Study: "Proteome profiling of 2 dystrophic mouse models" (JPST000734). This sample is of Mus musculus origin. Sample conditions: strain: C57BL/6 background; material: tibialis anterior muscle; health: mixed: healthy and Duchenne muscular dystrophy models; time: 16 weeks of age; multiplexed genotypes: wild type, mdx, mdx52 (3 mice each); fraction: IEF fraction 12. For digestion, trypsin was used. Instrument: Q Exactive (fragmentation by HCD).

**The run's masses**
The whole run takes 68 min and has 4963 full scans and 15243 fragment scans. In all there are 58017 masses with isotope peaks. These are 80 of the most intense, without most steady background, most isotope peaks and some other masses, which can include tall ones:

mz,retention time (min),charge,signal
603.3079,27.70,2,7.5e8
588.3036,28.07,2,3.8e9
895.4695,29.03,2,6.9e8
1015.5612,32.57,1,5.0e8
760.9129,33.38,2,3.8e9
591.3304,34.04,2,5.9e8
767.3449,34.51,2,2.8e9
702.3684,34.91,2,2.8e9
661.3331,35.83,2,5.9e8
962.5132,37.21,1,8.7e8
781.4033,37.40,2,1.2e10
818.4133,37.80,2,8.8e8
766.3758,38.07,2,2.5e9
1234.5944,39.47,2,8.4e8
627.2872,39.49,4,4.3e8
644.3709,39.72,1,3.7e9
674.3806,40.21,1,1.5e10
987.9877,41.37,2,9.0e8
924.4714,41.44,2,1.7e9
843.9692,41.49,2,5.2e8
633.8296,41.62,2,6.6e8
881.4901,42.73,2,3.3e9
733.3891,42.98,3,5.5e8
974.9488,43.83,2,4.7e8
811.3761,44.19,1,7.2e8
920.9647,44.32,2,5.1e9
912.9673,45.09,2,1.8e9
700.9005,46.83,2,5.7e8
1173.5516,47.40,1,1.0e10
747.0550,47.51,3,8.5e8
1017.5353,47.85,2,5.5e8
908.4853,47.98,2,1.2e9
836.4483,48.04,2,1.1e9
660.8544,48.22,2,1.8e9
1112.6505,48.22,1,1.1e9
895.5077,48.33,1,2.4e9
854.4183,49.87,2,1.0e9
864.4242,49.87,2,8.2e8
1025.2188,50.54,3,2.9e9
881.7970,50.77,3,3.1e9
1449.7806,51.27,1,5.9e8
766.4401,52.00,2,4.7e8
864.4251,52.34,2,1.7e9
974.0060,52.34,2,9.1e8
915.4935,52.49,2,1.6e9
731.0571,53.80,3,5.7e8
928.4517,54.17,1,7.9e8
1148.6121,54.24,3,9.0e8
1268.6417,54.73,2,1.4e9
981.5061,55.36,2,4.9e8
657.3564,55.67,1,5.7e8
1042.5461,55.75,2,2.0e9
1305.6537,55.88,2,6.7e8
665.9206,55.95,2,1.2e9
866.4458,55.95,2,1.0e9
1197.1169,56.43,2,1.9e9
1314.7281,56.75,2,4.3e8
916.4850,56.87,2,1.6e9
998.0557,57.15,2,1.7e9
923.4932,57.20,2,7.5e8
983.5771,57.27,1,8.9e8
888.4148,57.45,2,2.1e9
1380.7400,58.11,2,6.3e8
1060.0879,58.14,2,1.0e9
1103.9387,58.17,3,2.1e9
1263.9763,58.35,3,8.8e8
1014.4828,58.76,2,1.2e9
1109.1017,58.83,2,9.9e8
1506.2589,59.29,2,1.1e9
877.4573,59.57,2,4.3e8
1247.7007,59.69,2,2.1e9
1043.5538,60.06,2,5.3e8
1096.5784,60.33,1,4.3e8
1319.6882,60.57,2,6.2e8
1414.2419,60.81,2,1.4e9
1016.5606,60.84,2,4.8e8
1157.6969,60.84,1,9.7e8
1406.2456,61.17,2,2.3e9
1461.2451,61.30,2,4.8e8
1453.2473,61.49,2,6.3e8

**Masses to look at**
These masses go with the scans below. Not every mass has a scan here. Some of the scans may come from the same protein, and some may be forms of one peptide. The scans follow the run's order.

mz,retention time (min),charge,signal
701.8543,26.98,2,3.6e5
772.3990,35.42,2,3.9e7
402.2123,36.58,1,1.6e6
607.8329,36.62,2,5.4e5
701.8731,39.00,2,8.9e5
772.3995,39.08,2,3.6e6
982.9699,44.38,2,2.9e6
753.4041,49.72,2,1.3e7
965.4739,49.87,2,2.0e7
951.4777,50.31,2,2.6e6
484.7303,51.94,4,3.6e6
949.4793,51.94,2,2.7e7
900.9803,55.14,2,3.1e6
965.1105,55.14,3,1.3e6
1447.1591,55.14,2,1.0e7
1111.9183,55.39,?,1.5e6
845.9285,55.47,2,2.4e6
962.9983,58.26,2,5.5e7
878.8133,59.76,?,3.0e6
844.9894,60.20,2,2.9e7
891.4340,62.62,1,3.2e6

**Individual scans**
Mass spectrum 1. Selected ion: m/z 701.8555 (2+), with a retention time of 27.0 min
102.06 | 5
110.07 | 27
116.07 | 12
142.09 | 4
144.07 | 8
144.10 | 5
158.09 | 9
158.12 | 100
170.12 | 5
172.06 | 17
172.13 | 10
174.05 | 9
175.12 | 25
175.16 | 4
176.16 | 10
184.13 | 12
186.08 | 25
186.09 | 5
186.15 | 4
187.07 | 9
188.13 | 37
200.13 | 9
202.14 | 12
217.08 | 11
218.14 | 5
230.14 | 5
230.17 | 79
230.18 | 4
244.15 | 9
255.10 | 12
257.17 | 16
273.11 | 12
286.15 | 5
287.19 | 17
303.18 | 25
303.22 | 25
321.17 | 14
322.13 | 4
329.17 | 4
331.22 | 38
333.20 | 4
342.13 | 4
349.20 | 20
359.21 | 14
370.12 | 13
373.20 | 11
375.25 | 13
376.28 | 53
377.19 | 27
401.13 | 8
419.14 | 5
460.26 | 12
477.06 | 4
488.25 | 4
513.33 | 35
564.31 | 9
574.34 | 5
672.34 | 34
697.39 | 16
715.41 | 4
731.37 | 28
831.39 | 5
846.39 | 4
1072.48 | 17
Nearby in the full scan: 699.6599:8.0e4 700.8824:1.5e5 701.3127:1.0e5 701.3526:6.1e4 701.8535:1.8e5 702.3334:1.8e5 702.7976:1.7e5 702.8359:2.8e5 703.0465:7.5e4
Sequence: [+229.1629]-TPEDIGEEQR (99%)
From: Pleckstrin homology-like domain family B member 2 (Phldb2, Q8K1N2)
Fragment ions: 102.06 [immonium E], 158.09 [y1-NH3+], 175.12 [y1+], 230.17 [intact tag], 286.15 [y2-NH3+], 303.18 [y2+], 303.22 [a1+], 331.22 [b1+], 342.13 [internal PED], 672.34 [b4+], 731.37 [y6+], 846.39 [y7+], 1072.48 [y9+]

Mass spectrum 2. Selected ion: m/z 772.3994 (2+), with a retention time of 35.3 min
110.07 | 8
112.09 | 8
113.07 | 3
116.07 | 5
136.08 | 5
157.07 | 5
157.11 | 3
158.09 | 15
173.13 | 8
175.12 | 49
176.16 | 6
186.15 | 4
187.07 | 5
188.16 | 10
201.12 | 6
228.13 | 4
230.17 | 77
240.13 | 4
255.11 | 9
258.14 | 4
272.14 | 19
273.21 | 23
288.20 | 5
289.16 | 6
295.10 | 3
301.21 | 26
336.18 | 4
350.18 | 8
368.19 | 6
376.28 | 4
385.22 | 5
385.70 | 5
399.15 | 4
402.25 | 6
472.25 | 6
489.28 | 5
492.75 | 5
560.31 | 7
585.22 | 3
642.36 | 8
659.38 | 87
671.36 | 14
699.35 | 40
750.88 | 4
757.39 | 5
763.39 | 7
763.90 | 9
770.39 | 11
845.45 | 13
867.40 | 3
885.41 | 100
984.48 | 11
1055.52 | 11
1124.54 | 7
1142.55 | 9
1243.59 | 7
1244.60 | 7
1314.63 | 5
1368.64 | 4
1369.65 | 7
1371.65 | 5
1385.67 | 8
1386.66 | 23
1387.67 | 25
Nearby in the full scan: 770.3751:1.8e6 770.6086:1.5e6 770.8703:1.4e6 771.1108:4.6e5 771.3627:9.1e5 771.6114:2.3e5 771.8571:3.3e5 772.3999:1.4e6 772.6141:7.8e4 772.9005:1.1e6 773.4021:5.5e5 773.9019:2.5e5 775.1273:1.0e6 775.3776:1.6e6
Sequence: [+229.1629]-ATD[-18.0106]AEADVASLNR (40%); alternatively [+229.1629]-AT[-18.0106]DAEADVASLNR (40%); alternatively [+229.1629]-ATDAE[-18.0106]ADVASLNR (5%)
From: Tropomyosin alpha-1 chain (Tpm1, P58771) (or a close relative)
Fragment ions (first sequence): 112.09 [immonium R-NH3], 157.11 [y1-H2O+], 158.09 [y1-NH3+], 173.13 [internal SL-CO], 175.12 [y1+], 187.07 [internal AD], 201.12 [internal SL], 228.13 [internal LN], 230.17 [intact tag], 240.13 [internal VAS-H2O], 258.14 [internal VAS], 272.14 [y2-NH3+], 273.21 [a1+], 289.16 [y2+], 301.21 [b1+], 385.22 [y3-NH3+], 399.15 [internal TD[-18.0106]AE], 402.25 [b2+], 472.25 [y4-NH3+], 489.28 [y4+], 560.31 [y5+], 642.36 [y6-NH3+], 659.38 [y6+], 671.36 [a5+], 699.35 [b5+], 757.39 [y7-NH3+], 763.39 [parent-H2O++], 763.90 [parent-H2O++ isotope], 770.39 [b6+], 845.45 [y8+], 867.40 [b7-H2O+], 885.41 [b7+], 984.48 [b8+], 1055.52 [b9+], 1124.54 [b10-H2O+], 1142.55 [b10+], 1243.59 [y12+], 1244.60 [y12+ isotope]

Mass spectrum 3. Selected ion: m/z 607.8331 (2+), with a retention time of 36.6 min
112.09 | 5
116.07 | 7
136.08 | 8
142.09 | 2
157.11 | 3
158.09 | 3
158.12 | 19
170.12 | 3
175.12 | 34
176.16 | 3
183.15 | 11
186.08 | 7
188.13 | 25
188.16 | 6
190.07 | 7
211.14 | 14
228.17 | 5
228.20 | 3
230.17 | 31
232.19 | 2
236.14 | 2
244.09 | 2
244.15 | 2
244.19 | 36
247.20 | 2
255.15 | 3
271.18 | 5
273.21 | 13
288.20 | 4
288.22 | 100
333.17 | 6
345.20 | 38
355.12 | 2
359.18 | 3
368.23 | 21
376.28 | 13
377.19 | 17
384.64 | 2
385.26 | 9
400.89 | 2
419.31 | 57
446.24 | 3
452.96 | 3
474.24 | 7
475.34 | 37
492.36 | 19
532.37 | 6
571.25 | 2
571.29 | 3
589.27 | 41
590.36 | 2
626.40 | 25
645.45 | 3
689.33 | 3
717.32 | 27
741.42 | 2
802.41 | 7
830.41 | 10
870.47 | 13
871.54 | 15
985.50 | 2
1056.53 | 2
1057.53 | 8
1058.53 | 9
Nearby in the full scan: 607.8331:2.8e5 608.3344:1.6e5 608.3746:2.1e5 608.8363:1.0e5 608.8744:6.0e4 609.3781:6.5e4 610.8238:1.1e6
Sequence: [+229.1629]-DEDQLPLR (99%)
From: Bridge-like lipid transfer protein family member 2 (Bltp2, Q5SYL3)
Fragment ions: 112.09 [immonium R-NH3], 157.11 [y1-H2O+], 158.09 [y1-NH3+], 175.12 [y1+], 230.17 [intact tag], 271.18 [y2-NH3+], 288.20 [y2+], 345.20 [b1+], 368.23 [y3-NH3+], 385.26 [y3+], 446.24 [a2+], 474.24 [b2+], 571.25 [b3-H2O+], 589.27 [b3+], 626.40 [y5+], 689.33 [a4+], 717.32 [b4+], 741.42 [y6+], 802.41 [a5+], 830.41 [b5+], 870.47 [y7+]

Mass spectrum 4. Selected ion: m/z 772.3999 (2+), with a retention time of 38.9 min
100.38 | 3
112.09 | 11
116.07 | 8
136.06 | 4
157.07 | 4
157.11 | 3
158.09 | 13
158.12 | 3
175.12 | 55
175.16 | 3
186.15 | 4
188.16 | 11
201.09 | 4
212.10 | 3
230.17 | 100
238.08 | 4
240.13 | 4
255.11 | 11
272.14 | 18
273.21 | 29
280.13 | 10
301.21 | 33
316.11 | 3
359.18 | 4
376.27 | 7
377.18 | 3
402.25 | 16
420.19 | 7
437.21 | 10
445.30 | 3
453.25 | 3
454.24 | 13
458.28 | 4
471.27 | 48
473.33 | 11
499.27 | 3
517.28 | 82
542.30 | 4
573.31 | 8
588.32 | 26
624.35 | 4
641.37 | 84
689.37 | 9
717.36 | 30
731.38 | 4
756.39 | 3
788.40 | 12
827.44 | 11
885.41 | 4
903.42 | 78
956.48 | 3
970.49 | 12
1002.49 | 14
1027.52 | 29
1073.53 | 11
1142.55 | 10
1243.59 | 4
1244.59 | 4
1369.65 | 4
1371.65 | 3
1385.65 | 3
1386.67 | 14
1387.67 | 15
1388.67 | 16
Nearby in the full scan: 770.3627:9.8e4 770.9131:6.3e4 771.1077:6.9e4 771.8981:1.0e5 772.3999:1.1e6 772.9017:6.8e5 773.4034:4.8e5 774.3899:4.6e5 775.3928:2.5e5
Sequence: [+229.1629]-ATDAEADVAS[-18.0106]LNR (90%)
From: Tropomyosin alpha-1 chain (Tpm1, P58771) (or a close relative)
Fragment ions: 112.09 [immonium R-NH3], 157.11 [y1-H2O+], 158.09 [y1-NH3+], 175.12 [y1+], 201.09 [internal AE], 230.17 [intact tag], 240.13 [internal VAS[-18.0106]], 272.14 [y2-NH3+], 273.21 [a1+], 301.21 [b1+], 316.11 [internal DAE], 402.25 [b2+], 453.25 [y4-H2O+], 454.24 [y4-NH3+], 471.27 [y4+], 499.27 [b3-H2O+], 517.28 [b3+], 542.30 [y5+], 588.32 [b4+], 624.35 [y6-NH3+], 641.37 [y6+], 689.37 [a5+], 717.36 [b5+], 756.39 [y7+], 788.40 [b6+], 827.44 [y8+], 885.41 [b7-H2O+], 903.42 [b7+], 956.48 [y9+], 1002.49 [b8+], 1027.52 [y10+], 1073.53 [b9+], 1142.55 [b10+], 1243.59 [y12+], 1244.59 [y12+ isotope]

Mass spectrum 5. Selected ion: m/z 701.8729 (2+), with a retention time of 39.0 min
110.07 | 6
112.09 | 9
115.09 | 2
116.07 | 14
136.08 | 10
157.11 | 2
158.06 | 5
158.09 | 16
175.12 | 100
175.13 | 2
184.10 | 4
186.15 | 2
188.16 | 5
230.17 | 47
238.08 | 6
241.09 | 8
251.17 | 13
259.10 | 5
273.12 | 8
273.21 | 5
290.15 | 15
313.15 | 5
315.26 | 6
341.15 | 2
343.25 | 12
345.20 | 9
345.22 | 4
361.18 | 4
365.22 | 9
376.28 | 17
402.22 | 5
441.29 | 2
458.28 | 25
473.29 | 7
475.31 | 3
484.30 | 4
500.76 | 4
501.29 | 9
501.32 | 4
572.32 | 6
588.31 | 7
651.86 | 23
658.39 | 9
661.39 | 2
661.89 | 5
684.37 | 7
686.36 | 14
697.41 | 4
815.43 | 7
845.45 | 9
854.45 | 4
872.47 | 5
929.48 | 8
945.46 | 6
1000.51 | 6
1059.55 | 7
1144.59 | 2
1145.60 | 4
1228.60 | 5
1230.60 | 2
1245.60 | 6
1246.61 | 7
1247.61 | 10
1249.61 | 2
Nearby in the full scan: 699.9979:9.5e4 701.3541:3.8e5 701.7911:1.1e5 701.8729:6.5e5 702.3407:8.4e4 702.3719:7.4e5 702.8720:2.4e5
Sequence: [+229.1629]-LDK[+100.0160]ENAIDR (45%); alternatively [+229.1629]-LDK[+100.0160]ENALDR (45%)
From: Tropomyosin alpha-1 chain (Tpm1, P58771) (or a close relative)
Fragment ions (first sequence): 112.09 [immonium R-NH3], 157.11 [y1-H2O+], 158.09 [y1-NH3+], 175.12 [y1+], 230.17 [intact tag], 273.12 [y2-NH3+], 290.15 [y2+], 315.26 [a1+], 343.25 [b1+], 458.28 [b2+], 500.76 [b6++], 588.31 [y5+], 658.39 [a3+], 815.43 [b4+], 929.48 [b5+], 945.46 [y7+], 1000.51 [b6+]

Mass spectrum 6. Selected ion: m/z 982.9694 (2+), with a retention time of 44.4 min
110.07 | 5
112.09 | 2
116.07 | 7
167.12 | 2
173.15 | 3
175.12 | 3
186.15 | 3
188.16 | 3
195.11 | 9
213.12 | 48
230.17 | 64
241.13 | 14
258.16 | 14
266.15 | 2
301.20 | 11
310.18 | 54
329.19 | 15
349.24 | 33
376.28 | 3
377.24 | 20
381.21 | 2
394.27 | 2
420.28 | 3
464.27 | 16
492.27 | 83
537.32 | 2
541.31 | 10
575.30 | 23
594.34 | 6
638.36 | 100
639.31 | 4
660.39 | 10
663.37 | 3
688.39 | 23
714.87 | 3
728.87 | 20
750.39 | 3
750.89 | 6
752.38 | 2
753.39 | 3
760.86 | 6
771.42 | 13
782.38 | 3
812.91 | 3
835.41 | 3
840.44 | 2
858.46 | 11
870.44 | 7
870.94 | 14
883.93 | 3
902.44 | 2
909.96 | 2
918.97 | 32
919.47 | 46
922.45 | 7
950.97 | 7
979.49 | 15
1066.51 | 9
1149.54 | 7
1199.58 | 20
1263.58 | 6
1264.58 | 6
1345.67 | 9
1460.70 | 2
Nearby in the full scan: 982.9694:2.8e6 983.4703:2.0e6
Sequence: [+229.1629]-FDM[+15.9949]LM[+15.9949]SPEDTRAPPP (99%)
From: Leucine-rich repeat-containing protein 20 (Lrrc20, Q8CI70)
Fragment ions: 112.09 [immonium R-NH3], 116.07 [y1+], 195.11 [y2-H2O+], 213.12 [y2+], 230.17 [intact tag], 258.16 [internal TR], 266.15 [internal APP], 310.18 [y3+], 329.19 [internal TRA], 349.24 [a1+], 377.24 [b1+], 381.21 [y4+], 464.27 [a2+], 492.27 [b2+], 537.32 [y5+], 575.30 [b3-CH4SO+], 638.36 [y6+], 639.31 [b3+], 688.39 [b4-CH4SO+], 752.38 [b4+], 753.39 [y7+], 922.45 [b6-CH4SO+], 950.97 [parent-CH4SO++], 979.49 [y9+], 1066.51 [y10+], 1149.54 [y11-CH4SO+], 1263.58 [b9-CH4SO+], 1264.58 [b9-CH4SO+ isotope]

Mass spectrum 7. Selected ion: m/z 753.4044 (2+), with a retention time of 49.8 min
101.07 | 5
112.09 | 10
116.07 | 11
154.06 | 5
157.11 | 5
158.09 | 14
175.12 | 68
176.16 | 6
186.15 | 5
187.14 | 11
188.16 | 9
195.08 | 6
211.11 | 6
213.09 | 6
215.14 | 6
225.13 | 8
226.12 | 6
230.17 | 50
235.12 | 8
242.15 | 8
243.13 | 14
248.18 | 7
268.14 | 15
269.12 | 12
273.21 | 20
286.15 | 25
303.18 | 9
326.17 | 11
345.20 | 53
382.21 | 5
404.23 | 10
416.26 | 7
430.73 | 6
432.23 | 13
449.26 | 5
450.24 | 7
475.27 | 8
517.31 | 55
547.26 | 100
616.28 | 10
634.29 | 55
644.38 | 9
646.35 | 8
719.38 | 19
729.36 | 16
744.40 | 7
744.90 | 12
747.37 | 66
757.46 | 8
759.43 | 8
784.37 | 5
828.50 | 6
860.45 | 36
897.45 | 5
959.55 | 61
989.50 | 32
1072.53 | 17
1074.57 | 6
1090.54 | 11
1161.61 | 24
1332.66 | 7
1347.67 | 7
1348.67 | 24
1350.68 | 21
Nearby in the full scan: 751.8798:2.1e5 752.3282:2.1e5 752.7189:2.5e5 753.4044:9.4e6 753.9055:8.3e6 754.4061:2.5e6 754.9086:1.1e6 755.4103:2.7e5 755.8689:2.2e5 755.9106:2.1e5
Sequence: [+229.1629]-DSDSILETLQR (99%)
From: NADH dehydrogenase [ubiquinone] flavoprotein 2, mitochondrial (Ndufv2, Q9D6J6)
Fragment ions: 101.07 [immonium Q], 112.09 [immonium R-NH3], 157.11 [y1-H2O+], 158.09 [y1-NH3+], 175.12 [y1+], 187.14 [internal TL-CO], 215.14 [internal TL], 230.17 [intact tag], 242.15 [internal LQ], 243.13 [internal LE], 286.15 [y2-NH3+], 303.18 [y2+], 345.20 [b1+], 404.23 [a2+], 416.26 [y3+], 432.23 [b2+], 517.31 [y4+], 547.26 [b3+], 616.28 [b4-H2O+], 634.29 [b4+], 646.35 [y5+], 719.38 [a5+], 729.36 [b5-H2O+], 744.40 [parent-H2O++], 744.90 [parent-H2O++ isotope], 747.37 [b5+], 759.43 [y6+], 860.45 [b6+], 959.55 [y8+], 989.50 [b7+], 1072.53 [b8-H2O+], 1090.54 [b8+], 1161.61 [y10+]

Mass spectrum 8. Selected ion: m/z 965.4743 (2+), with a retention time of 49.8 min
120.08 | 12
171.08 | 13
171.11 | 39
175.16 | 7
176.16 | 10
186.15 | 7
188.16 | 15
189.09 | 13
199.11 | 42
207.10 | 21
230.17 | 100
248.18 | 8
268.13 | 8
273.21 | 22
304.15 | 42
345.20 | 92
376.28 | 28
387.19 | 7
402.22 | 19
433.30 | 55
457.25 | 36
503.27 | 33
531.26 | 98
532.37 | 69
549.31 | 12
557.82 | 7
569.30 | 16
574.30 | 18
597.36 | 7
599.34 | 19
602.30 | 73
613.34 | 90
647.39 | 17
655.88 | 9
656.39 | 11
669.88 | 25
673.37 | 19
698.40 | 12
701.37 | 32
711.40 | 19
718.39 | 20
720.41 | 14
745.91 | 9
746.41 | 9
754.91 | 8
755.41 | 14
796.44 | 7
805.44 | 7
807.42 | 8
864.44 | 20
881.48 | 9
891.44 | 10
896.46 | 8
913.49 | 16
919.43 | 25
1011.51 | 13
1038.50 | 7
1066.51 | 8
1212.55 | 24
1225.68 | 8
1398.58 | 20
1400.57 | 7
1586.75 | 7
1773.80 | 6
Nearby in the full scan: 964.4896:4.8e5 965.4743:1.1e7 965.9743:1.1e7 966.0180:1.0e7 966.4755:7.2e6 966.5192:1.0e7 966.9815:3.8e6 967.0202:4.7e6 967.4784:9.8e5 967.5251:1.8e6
Sequence: [+229.1629]-DGEAVW[+31.9898]FGC[+57.0215]DVGK[+229.1629] (90%)
From: Bleomycin hydrolase (Blmh, Q8R016)
Fragment ions: 120.08 [immonium F], 171.11 [internal AV], 230.17 [intact tag], 345.20 [b1+], 376.28 [y1+], 402.22 [b2+], 433.30 [y2+], 503.27 [a3+], 531.26 [b3+], 532.37 [y3+], 574.30 [a4+], 602.30 [b4+], 647.39 [y4+], 673.37 [a5+], 701.37 [b5+], 807.42 [y5+], 864.44 [y6+], 891.44 [a6+], 919.43 [b6+], 1011.51 [y7+], 1038.50 [a7+], 1066.51 [b7+], 1212.55 [y8-NH3+], 1398.58 [b10+]

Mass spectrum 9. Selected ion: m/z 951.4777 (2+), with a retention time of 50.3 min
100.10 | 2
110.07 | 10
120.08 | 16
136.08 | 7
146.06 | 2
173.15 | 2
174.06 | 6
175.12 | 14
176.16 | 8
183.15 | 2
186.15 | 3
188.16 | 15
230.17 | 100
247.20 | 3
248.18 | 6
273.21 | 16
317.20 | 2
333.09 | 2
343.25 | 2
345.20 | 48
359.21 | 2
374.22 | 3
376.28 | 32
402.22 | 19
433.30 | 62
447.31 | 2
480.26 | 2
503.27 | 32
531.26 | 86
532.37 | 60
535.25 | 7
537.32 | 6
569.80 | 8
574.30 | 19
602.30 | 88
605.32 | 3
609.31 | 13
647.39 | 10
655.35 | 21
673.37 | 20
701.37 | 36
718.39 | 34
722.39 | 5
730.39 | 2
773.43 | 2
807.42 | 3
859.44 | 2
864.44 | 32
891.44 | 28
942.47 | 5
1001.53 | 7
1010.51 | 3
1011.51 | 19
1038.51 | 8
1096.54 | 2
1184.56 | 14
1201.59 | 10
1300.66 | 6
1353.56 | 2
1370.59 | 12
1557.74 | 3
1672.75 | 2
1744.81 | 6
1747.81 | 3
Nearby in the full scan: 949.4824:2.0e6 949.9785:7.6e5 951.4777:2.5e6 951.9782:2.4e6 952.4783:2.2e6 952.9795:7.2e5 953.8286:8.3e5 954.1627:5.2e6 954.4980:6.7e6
Compared with scan 8, this peptide measures about 27.99 Da lighter. Recurring here: that scan's b5+, y1+, y2+, y3+, y4+, y5+, y6+ and y7+. Moved by the same mass: scan 8's b6+ to 891.44, b7+ to 1038.51, b10+ to 1370.59.
Sequence: [+229.1629]-DGEAVW[+3.9949]FGC[+57.0215]DVGK[+229.1629] (90%)
From: Bleomycin hydrolase (Blmh, Q8R016)
Fragment ions: 120.08 [immonium F], 230.17 [intact tag], 317.20 [a1+], 333.09 [internal GC[+57.0215]D], 345.20 [b1+], 374.22 [a2+], 376.28 [y1+], 402.22 [b2+], 433.30 [y2+], 503.27 [a3+], 531.26 [b3+], 532.37 [y3+], 574.30 [a4+], 602.30 [b4+], 647.39 [y4+], 673.37 [a5+], 701.37 [b5+], 807.42 [y5+], 864.44 [y6+], 891.44 [b6+], 942.47 [parent-H2O++], 1010.51 [a7+], 1011.51 [y7+], 1038.51 [b7+], 1184.56 [y8-NH3+], 1201.59 [y8+], 1300.66 [y9+], 1370.59 [b10+], 1557.74 [y12+]

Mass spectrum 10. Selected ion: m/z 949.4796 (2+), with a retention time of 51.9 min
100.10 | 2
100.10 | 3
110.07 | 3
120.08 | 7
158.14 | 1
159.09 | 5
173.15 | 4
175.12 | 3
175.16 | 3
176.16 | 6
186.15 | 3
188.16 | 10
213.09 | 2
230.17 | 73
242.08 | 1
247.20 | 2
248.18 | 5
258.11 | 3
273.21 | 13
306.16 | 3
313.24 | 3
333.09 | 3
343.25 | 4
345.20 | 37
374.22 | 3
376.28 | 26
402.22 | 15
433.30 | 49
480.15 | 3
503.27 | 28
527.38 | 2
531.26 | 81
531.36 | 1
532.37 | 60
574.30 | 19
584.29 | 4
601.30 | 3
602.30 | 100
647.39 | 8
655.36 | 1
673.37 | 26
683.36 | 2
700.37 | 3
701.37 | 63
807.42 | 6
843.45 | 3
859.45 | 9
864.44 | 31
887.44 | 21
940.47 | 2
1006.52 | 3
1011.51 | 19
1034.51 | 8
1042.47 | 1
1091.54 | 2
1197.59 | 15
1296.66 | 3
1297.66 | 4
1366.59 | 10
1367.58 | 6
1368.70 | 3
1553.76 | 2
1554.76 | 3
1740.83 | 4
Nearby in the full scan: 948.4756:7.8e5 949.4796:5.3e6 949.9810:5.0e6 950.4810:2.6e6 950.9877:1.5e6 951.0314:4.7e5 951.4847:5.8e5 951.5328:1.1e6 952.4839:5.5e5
Relative to scan 9, this peptide measures about 4.00 Da lighter. The peaks in common include scan 9's b5+, y1+, y2+, y3+, y4+, y5+, y6+ and y7+. Moved by the same mass: scan 9's b6+ to 887.44, b7+ to 1034.51, b10+ to 1366.59, y8+ to 1197.59, y9+ to 1296.66.
Sequence: [+229.1629]-DGEAVWFGC[+57.0215]DVGK[+229.1629] (99%)
From: Bleomycin hydrolase (Blmh, Q8R016)
Fragment ions: 120.08 [immonium F], 159.09 [immonium W], 230.17 [intact tag], 258.11 [internal GEA], 333.09 [internal GC[+57.0215]D], 345.20 [b1+], 374.22 [a2+], 376.28 [y1+], 402.22 [b2+], 433.30 [y2+], 480.15 [internal FGC[+57.0215]D], 503.27 [a3+], 531.26 [b3+], 532.37 [y3+], 574.30 [a4+], 584.29 [b4-H2O+], 602.30 [b4+], 647.39 [y4+], 673.37 [a5+], 683.36 [b5-H2O+], 701.37 [b5+], 807.42 [y5+], 859.45 [a6+], 864.44 [y6+], 887.44 [b6+], 940.47 [parent-H2O++], 1006.52 [a7+], 1011.51 [y7+], 1034.51 [b7+], 1091.54 [b8+], 1197.59 [y8+], 1296.66 [y9+], 1297.66 [y9+ isotope], 1366.59 [b10+], 1553.76 [y12+], 1554.76 [y12+ isotope]

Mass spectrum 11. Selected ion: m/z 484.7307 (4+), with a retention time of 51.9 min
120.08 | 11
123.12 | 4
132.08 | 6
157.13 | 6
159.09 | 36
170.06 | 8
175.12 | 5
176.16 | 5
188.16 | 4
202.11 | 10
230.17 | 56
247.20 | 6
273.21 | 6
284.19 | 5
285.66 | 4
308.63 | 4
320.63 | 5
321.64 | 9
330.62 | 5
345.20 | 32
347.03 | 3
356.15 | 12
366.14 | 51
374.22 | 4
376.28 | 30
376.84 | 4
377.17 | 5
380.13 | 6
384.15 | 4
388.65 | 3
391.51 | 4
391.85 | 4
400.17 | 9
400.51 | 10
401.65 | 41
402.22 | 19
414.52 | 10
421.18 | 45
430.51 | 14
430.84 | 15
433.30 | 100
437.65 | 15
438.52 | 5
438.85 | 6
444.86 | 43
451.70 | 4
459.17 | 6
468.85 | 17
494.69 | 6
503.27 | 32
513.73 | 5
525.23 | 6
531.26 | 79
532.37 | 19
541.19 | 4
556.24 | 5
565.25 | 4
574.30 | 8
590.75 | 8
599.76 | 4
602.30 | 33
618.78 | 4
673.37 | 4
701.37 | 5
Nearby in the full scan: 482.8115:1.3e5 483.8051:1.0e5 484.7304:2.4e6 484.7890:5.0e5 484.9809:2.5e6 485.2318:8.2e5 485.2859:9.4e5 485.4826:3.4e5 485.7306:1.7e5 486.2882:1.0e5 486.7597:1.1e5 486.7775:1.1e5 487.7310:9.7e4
Relative to scan 10, this peptide measures about 37.95 Da heavier. The peaks in common include scan 10's b1+, b2+, b3+, b4+, b5+, y1+, y2+ and y3+.
Sequence: [+229.1629]-DGEAVWFGC[+57.0215]DVGK[+229.1629] with a calcium ion in place of two protons (+37.947 Da); the site is not settled (90%)
From: Bleomycin hydrolase (Blmh, Q8R016)
Fragment ions: 120.08 [immonium F], 159.09 [immonium W], 230.17 [intact tag], 345.20 [b1+], 374.22 [a2+], 376.28 [y1+], 402.22 [b2+], 433.30 [y2+], 451.70 [y6++], 503.27 [a3+], 525.23 [y7++], 531.26 [b3+], 532.37 [y3+], 574.30 [a4+], 602.30 [b4+], 673.37 [a5+], 701.37 [b5+]

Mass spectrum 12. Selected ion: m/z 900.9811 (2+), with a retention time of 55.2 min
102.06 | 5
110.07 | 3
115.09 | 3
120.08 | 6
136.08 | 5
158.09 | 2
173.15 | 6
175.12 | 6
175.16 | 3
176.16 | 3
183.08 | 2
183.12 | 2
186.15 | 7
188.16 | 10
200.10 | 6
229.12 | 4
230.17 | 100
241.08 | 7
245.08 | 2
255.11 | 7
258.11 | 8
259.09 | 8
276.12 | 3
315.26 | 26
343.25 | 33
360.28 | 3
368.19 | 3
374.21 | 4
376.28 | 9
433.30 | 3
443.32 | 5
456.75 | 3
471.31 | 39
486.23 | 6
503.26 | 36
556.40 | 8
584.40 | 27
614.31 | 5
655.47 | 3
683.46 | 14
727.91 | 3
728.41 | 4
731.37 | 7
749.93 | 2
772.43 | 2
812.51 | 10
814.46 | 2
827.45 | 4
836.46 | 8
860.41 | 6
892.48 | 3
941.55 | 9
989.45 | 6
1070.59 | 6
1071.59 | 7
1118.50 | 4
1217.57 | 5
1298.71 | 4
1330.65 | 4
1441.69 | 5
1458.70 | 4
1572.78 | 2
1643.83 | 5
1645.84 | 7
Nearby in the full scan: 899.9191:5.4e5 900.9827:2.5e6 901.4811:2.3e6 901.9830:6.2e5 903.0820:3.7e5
Sequence: [+229.1629]-IQLVEEELDRAQE (99%)
From: Tropomyosin alpha-1 chain (Tpm1, P58771) (or a close relative)
Fragment ions: 102.06 [immonium E], 200.10 [internal AQ], 229.12 [internal VE], 230.17 [intact tag], 258.11 [y2-H2O+], 259.09 [y2-NH3+], 276.12 [y2+], 315.26 [a1+], 343.25 [b1+], 443.32 [a2+], 471.31 [b2+], 486.23 [y4-NH3+], 503.26 [y4+], 556.40 [a3+], 584.40 [b3+], 655.47 [a4+], 683.46 [b4+], 727.91 [b10++], 728.41 [b10++ isotope], 731.37 [y6+], 812.51 [b5+], 827.45 [b12++], 860.41 [y7+], 941.55 [b6+], 989.45 [y8+], 1070.59 [b7+], 1071.59 [b7+ isotope], 1118.50 [y9+], 1217.57 [y10+], 1298.71 [b9+], 1330.65 [y11+], 1441.69 [y12-NH3+], 1458.70 [y12+]

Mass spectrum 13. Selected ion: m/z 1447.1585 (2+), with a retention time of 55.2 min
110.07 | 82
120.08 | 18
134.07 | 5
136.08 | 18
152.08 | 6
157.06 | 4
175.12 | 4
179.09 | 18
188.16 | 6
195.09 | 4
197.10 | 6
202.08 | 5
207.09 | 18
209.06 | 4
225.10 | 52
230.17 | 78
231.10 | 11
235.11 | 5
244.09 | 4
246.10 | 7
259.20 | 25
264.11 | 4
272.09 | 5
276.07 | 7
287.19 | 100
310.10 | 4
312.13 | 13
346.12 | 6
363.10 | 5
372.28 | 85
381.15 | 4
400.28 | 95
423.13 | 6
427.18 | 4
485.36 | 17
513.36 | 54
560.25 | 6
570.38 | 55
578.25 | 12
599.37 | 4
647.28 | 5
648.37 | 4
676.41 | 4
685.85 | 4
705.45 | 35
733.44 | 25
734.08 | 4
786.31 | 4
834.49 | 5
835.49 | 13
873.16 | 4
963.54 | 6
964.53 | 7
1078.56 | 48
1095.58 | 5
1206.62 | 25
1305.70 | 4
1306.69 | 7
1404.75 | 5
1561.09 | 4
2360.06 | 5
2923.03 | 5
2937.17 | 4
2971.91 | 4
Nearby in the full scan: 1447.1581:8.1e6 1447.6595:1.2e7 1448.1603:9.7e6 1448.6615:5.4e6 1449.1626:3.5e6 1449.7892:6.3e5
Sequence: [+229.1629]-GILGYTEDQVVSC[+57.0215]DFNSNSHSSTF (99%)
From: Glyceraldehyde-3-phosphate dehydrogenase (Gapdh, P16858)
Fragment ions: 110.07 [immonium H], 120.08 [immonium F], 136.08 [immonium Y], 197.10 [internal SH-CO], 202.08 [internal NS], 207.09 [internal SH-H2O], 225.10 [internal SH], 230.17 [intact tag], 231.10 [internal TE], 244.09 [internal DQ], 259.20 [a1+], 276.07 [internal C[+57.0215]D], 287.19 [b1+], 312.13 [internal SHS], 346.12 [internal TED], 363.10 [internal SC[+57.0215]D], 372.28 [a2+], 400.28 [b2+], 423.13 [internal C[+57.0215]DF], 485.36 [a3+], 513.36 [b3+], 560.25 [y5-H2O+], 570.38 [b4+], 578.25 [y5+], 647.28 [y6-H2O+], 705.45 [a5+], 733.44 [b5+], 786.31 [y14-NH3++], 834.49 [b6+], 963.54 [b7+], 964.53 [b7+ isotope], 1078.56 [b8+], 1206.62 [b9+], 1305.70 [b10+], 1404.75 [b11+]

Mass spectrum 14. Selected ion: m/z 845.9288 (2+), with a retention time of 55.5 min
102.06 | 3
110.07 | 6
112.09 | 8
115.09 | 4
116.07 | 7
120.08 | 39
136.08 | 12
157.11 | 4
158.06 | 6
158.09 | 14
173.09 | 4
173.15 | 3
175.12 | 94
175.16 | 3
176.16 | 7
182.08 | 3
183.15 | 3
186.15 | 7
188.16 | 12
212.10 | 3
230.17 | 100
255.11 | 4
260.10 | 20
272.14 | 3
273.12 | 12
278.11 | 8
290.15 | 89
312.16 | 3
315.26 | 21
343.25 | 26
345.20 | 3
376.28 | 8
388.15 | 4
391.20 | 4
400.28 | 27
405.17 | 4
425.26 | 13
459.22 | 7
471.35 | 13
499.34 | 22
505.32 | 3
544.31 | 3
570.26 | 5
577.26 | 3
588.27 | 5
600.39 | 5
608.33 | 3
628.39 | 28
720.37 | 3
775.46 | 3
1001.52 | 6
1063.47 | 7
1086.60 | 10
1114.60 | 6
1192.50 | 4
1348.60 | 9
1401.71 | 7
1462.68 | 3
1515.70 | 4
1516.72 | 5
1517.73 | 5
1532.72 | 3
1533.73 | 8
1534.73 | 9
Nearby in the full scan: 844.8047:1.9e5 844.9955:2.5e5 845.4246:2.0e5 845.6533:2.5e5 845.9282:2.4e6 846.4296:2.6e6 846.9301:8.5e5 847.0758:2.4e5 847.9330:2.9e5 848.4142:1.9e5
Sequence: [+229.1629]-LGVEFD[-18.0106]EITADDR (80%); alternatively [+229.1629]-LGVEFDE[-18.0106]ITADDR (10%)
From: Fatty acid-binding protein, adipocyte (Fabp4, P04117)
Fragment ions (first sequence): 102.06 [immonium E], 112.09 [immonium R-NH3], 120.08 [immonium F], 157.11 [y1-H2O+], 158.09 [y1-NH3+], 173.09 [internal TA], 175.12 [y1+], 230.17 [intact tag], 272.14 [y2-H2O+], 273.12 [y2-NH3+], 290.15 [y2+], 315.26 [a1+], 343.25 [b1+], 388.15 [y3-NH3+], 400.28 [b2+], 405.17 [y3+], 471.35 [a3+], 499.34 [b3+], 577.26 [y5+], 600.39 [a4+], 628.39 [b4+], 775.46 [b5+], 1001.52 [b7+], 1063.47 [y9+], 1086.60 [a8+], 1114.60 [b8+], 1192.50 [y10+], 1348.60 [y12+], 1401.71 [b11+]

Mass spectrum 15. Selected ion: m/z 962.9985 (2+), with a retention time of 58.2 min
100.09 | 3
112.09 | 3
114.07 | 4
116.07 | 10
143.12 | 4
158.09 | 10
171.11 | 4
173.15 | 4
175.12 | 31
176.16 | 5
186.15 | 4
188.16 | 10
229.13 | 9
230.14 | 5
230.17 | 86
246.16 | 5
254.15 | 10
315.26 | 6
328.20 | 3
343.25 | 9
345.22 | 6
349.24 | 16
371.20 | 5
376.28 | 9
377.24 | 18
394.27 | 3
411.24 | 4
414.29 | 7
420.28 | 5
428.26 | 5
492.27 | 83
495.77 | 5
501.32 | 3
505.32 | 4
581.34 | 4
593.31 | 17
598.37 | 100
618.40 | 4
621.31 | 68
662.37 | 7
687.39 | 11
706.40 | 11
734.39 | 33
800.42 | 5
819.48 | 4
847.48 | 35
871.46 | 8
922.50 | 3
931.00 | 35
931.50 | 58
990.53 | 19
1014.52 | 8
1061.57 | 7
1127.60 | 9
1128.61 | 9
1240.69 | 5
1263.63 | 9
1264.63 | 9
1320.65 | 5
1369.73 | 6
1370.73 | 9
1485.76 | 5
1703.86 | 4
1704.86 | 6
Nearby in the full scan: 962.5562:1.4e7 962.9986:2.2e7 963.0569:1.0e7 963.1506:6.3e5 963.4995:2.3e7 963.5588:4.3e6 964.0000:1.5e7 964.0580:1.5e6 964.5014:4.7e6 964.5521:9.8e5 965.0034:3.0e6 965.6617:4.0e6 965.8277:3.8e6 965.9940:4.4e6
Sequence: [+229.1629]-FDEILE[+14.0157]ASDGIM[+15.9949]VAR (85%); alternatively something else (15%)
From: Pyruvate kinase PKM (Pkm, P52480)
Fragment ions: 112.09 [immonium R-NH3], 143.12 [internal GI-CO], 158.09 [y1-NH3+], 171.11 [internal GI], 175.12 [y1+], 229.13 [y2-NH3+], 230.17 [intact tag], 246.16 [y2+], 328.20 [y3-NH3+], 345.22 [y3+], 349.24 [a1+], 377.24 [b1+], 428.26 [y4-CH4SO+], 492.27 [b2+], 593.31 [a3+], 598.37 [y6-CH4SO+], 621.31 [b3+], 662.37 [y6+], 706.40 [a4+], 734.39 [b4+], 819.48 [a5+], 847.48 [b5+], 871.46 [y9-CH4SO+], 931.00 [parent-CH4SO++], 931.50 [parent-CH4SO++ isotope], 990.53 [b6+], 1014.52 [y10-CH4SO+], 1061.57 [b7+], 1127.60 [y11-CH4SO+], 1128.61 [y11-CH4SO+ isotope], 1240.69 [y12-CH4SO+], 1263.63 [b9+], 1264.63 [b9+ isotope], 1320.65 [b10+], 1369.73 [y13-CH4SO+], 1370.73 [y13-CH4SO+ isotope]

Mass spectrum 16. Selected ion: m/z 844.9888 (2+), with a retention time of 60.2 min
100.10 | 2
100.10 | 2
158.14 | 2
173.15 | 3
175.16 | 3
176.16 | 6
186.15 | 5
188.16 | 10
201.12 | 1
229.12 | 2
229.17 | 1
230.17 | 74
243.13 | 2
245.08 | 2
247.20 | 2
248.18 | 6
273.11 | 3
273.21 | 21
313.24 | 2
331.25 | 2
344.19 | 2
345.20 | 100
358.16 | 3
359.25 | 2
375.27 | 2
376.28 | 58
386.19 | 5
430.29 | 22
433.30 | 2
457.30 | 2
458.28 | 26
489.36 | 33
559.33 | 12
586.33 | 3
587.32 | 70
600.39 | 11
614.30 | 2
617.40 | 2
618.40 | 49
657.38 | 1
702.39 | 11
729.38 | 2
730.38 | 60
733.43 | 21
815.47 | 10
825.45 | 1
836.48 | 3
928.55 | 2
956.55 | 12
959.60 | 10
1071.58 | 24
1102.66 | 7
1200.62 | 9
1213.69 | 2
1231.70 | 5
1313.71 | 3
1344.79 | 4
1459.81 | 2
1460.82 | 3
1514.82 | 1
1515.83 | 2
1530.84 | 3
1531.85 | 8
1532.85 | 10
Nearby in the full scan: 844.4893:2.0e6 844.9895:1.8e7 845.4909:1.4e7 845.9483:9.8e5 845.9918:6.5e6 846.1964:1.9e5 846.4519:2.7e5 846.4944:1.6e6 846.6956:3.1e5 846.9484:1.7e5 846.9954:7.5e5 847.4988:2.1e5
Sequence: [+229.1629]-DIEE[+14.0157]IIDELK[+229.1629] (90%)
From: NADH dehydrogenase [ubiquinone] flavoprotein 2, mitochondrial (Ndufv2, Q9D6J6)
Fragment ions: 201.12 [internal ID-CO], 229.12 [internal ID], 230.17 [intact tag], 243.13 [internal IE], 245.08 [internal DE], 273.11 [internal EE[+14.0157]], 345.20 [b1+], 358.16 [internal IDE], 359.25 [y1-NH3+], 376.28 [y1+], 386.19 [internal IEE[+14.0157]], 430.29 [a2+], 458.28 [b2+], 489.36 [y2+], 559.33 [a3+], 587.32 [b3+], 600.39 [y3-H2O+], 618.40 [y3+], 702.39 [a4+], 730.38 [b4+], 733.43 [y4+], 825.45 [b5-H2O+], 836.48 [parent-NH3++], 928.55 [a6+], 956.55 [b6+], 959.60 [y6+], 1071.58 [b7+], 1102.66 [y7+], 1200.62 [b8+], 1213.69 [y8-H2O+], 1231.70 [y8+], 1313.71 [b9+], 1344.79 [y9+]

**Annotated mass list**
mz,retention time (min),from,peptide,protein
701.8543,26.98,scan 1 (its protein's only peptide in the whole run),[+229.1629]-TPEDIGEEQR,Phldb2 (rests on one peptide)
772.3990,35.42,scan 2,[+229.1629]-ATD[-18.0106]AEADVASLNR (site uncertain),Tpm1 (or a close relative)
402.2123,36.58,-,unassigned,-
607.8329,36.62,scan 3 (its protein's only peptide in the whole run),[+229.1629]-DEDQLPLR,Bltp2 (rests on one peptide)
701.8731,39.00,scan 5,[+229.1629]-LDK[+100.0160]ENAIDR (I or L uncertain),Tpm1 (or a close relative)
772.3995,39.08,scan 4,[+229.1629]-ATDAEADVAS[-18.0106]LNR,Tpm1 (or a close relative)
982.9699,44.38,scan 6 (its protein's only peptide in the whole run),[+229.1629]-FDM[+15.9949]LM[+15.9949]SPEDTRAPPP,Lrrc20 (rests on one peptide)
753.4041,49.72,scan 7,[+229.1629]-DSDSILETLQR,Ndufv2
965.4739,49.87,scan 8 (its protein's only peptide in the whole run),[+229.1629]-DGEAVW[+31.9898]FGC[+57.0215]DVGK[+229.1629],Blmh (rests on one peptide)
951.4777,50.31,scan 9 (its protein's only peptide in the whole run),[+229.1629]-DGEAVW[+3.9949]FGC[+57.0215]DVGK[+229.1629],Blmh (rests on one peptide)
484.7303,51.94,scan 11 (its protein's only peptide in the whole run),[+229.1629]-DGEAVWFGC[+57.0215]DVGK[+229.1629] with a calcium ion in place of two protons (+37.947 Da) (unlocalised),Blmh (rests on one peptide)
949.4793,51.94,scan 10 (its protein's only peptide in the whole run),[+229.1629]-DGEAVWFGC[+57.0215]DVGK[+229.1629],Blmh (rests on one peptide)
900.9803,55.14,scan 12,[+229.1629]-IQLVEEELDRAQE,Tpm1 (or a close relative)
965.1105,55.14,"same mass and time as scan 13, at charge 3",[+229.1629]-GILGYTEDQVVSC[+57.0215]DFNSNSHSSTF,Gapdh
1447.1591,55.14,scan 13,[+229.1629]-GILGYTEDQVVSC[+57.0215]DFNSNSHSSTF,Gapdh
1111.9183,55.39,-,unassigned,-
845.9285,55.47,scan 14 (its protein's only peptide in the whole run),[+229.1629]-LGVEFD[-18.0106]EITADDR (site uncertain),Fabp4 (rests on one peptide)
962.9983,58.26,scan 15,[+229.1629]-FDEILE[+14.0157]ASDGIM[+15.9949]VAR,Pkm
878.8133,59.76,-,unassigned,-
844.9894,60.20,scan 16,[+229.1629]-DIEE[+14.0157]IIDELK[+229.1629],Ndufv2
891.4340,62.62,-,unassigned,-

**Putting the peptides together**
- Scans 2, 4, 5 and 12: 3 peptides of Tropomyosin alpha-1 chain (Tpm1, P58771). These scans cover residues 13-21, 78-90 and 92-104 of its 284 residues. Each could also come from a close relative.
- Scans 7 and 16: 2 peptides of NADH dehydrogenase [ubiquinone] flavoprotein 2, mitochondrial (Ndufv2, Q9D6J6). These scans cover residues 143-153 and 199-208 of its 248 residues.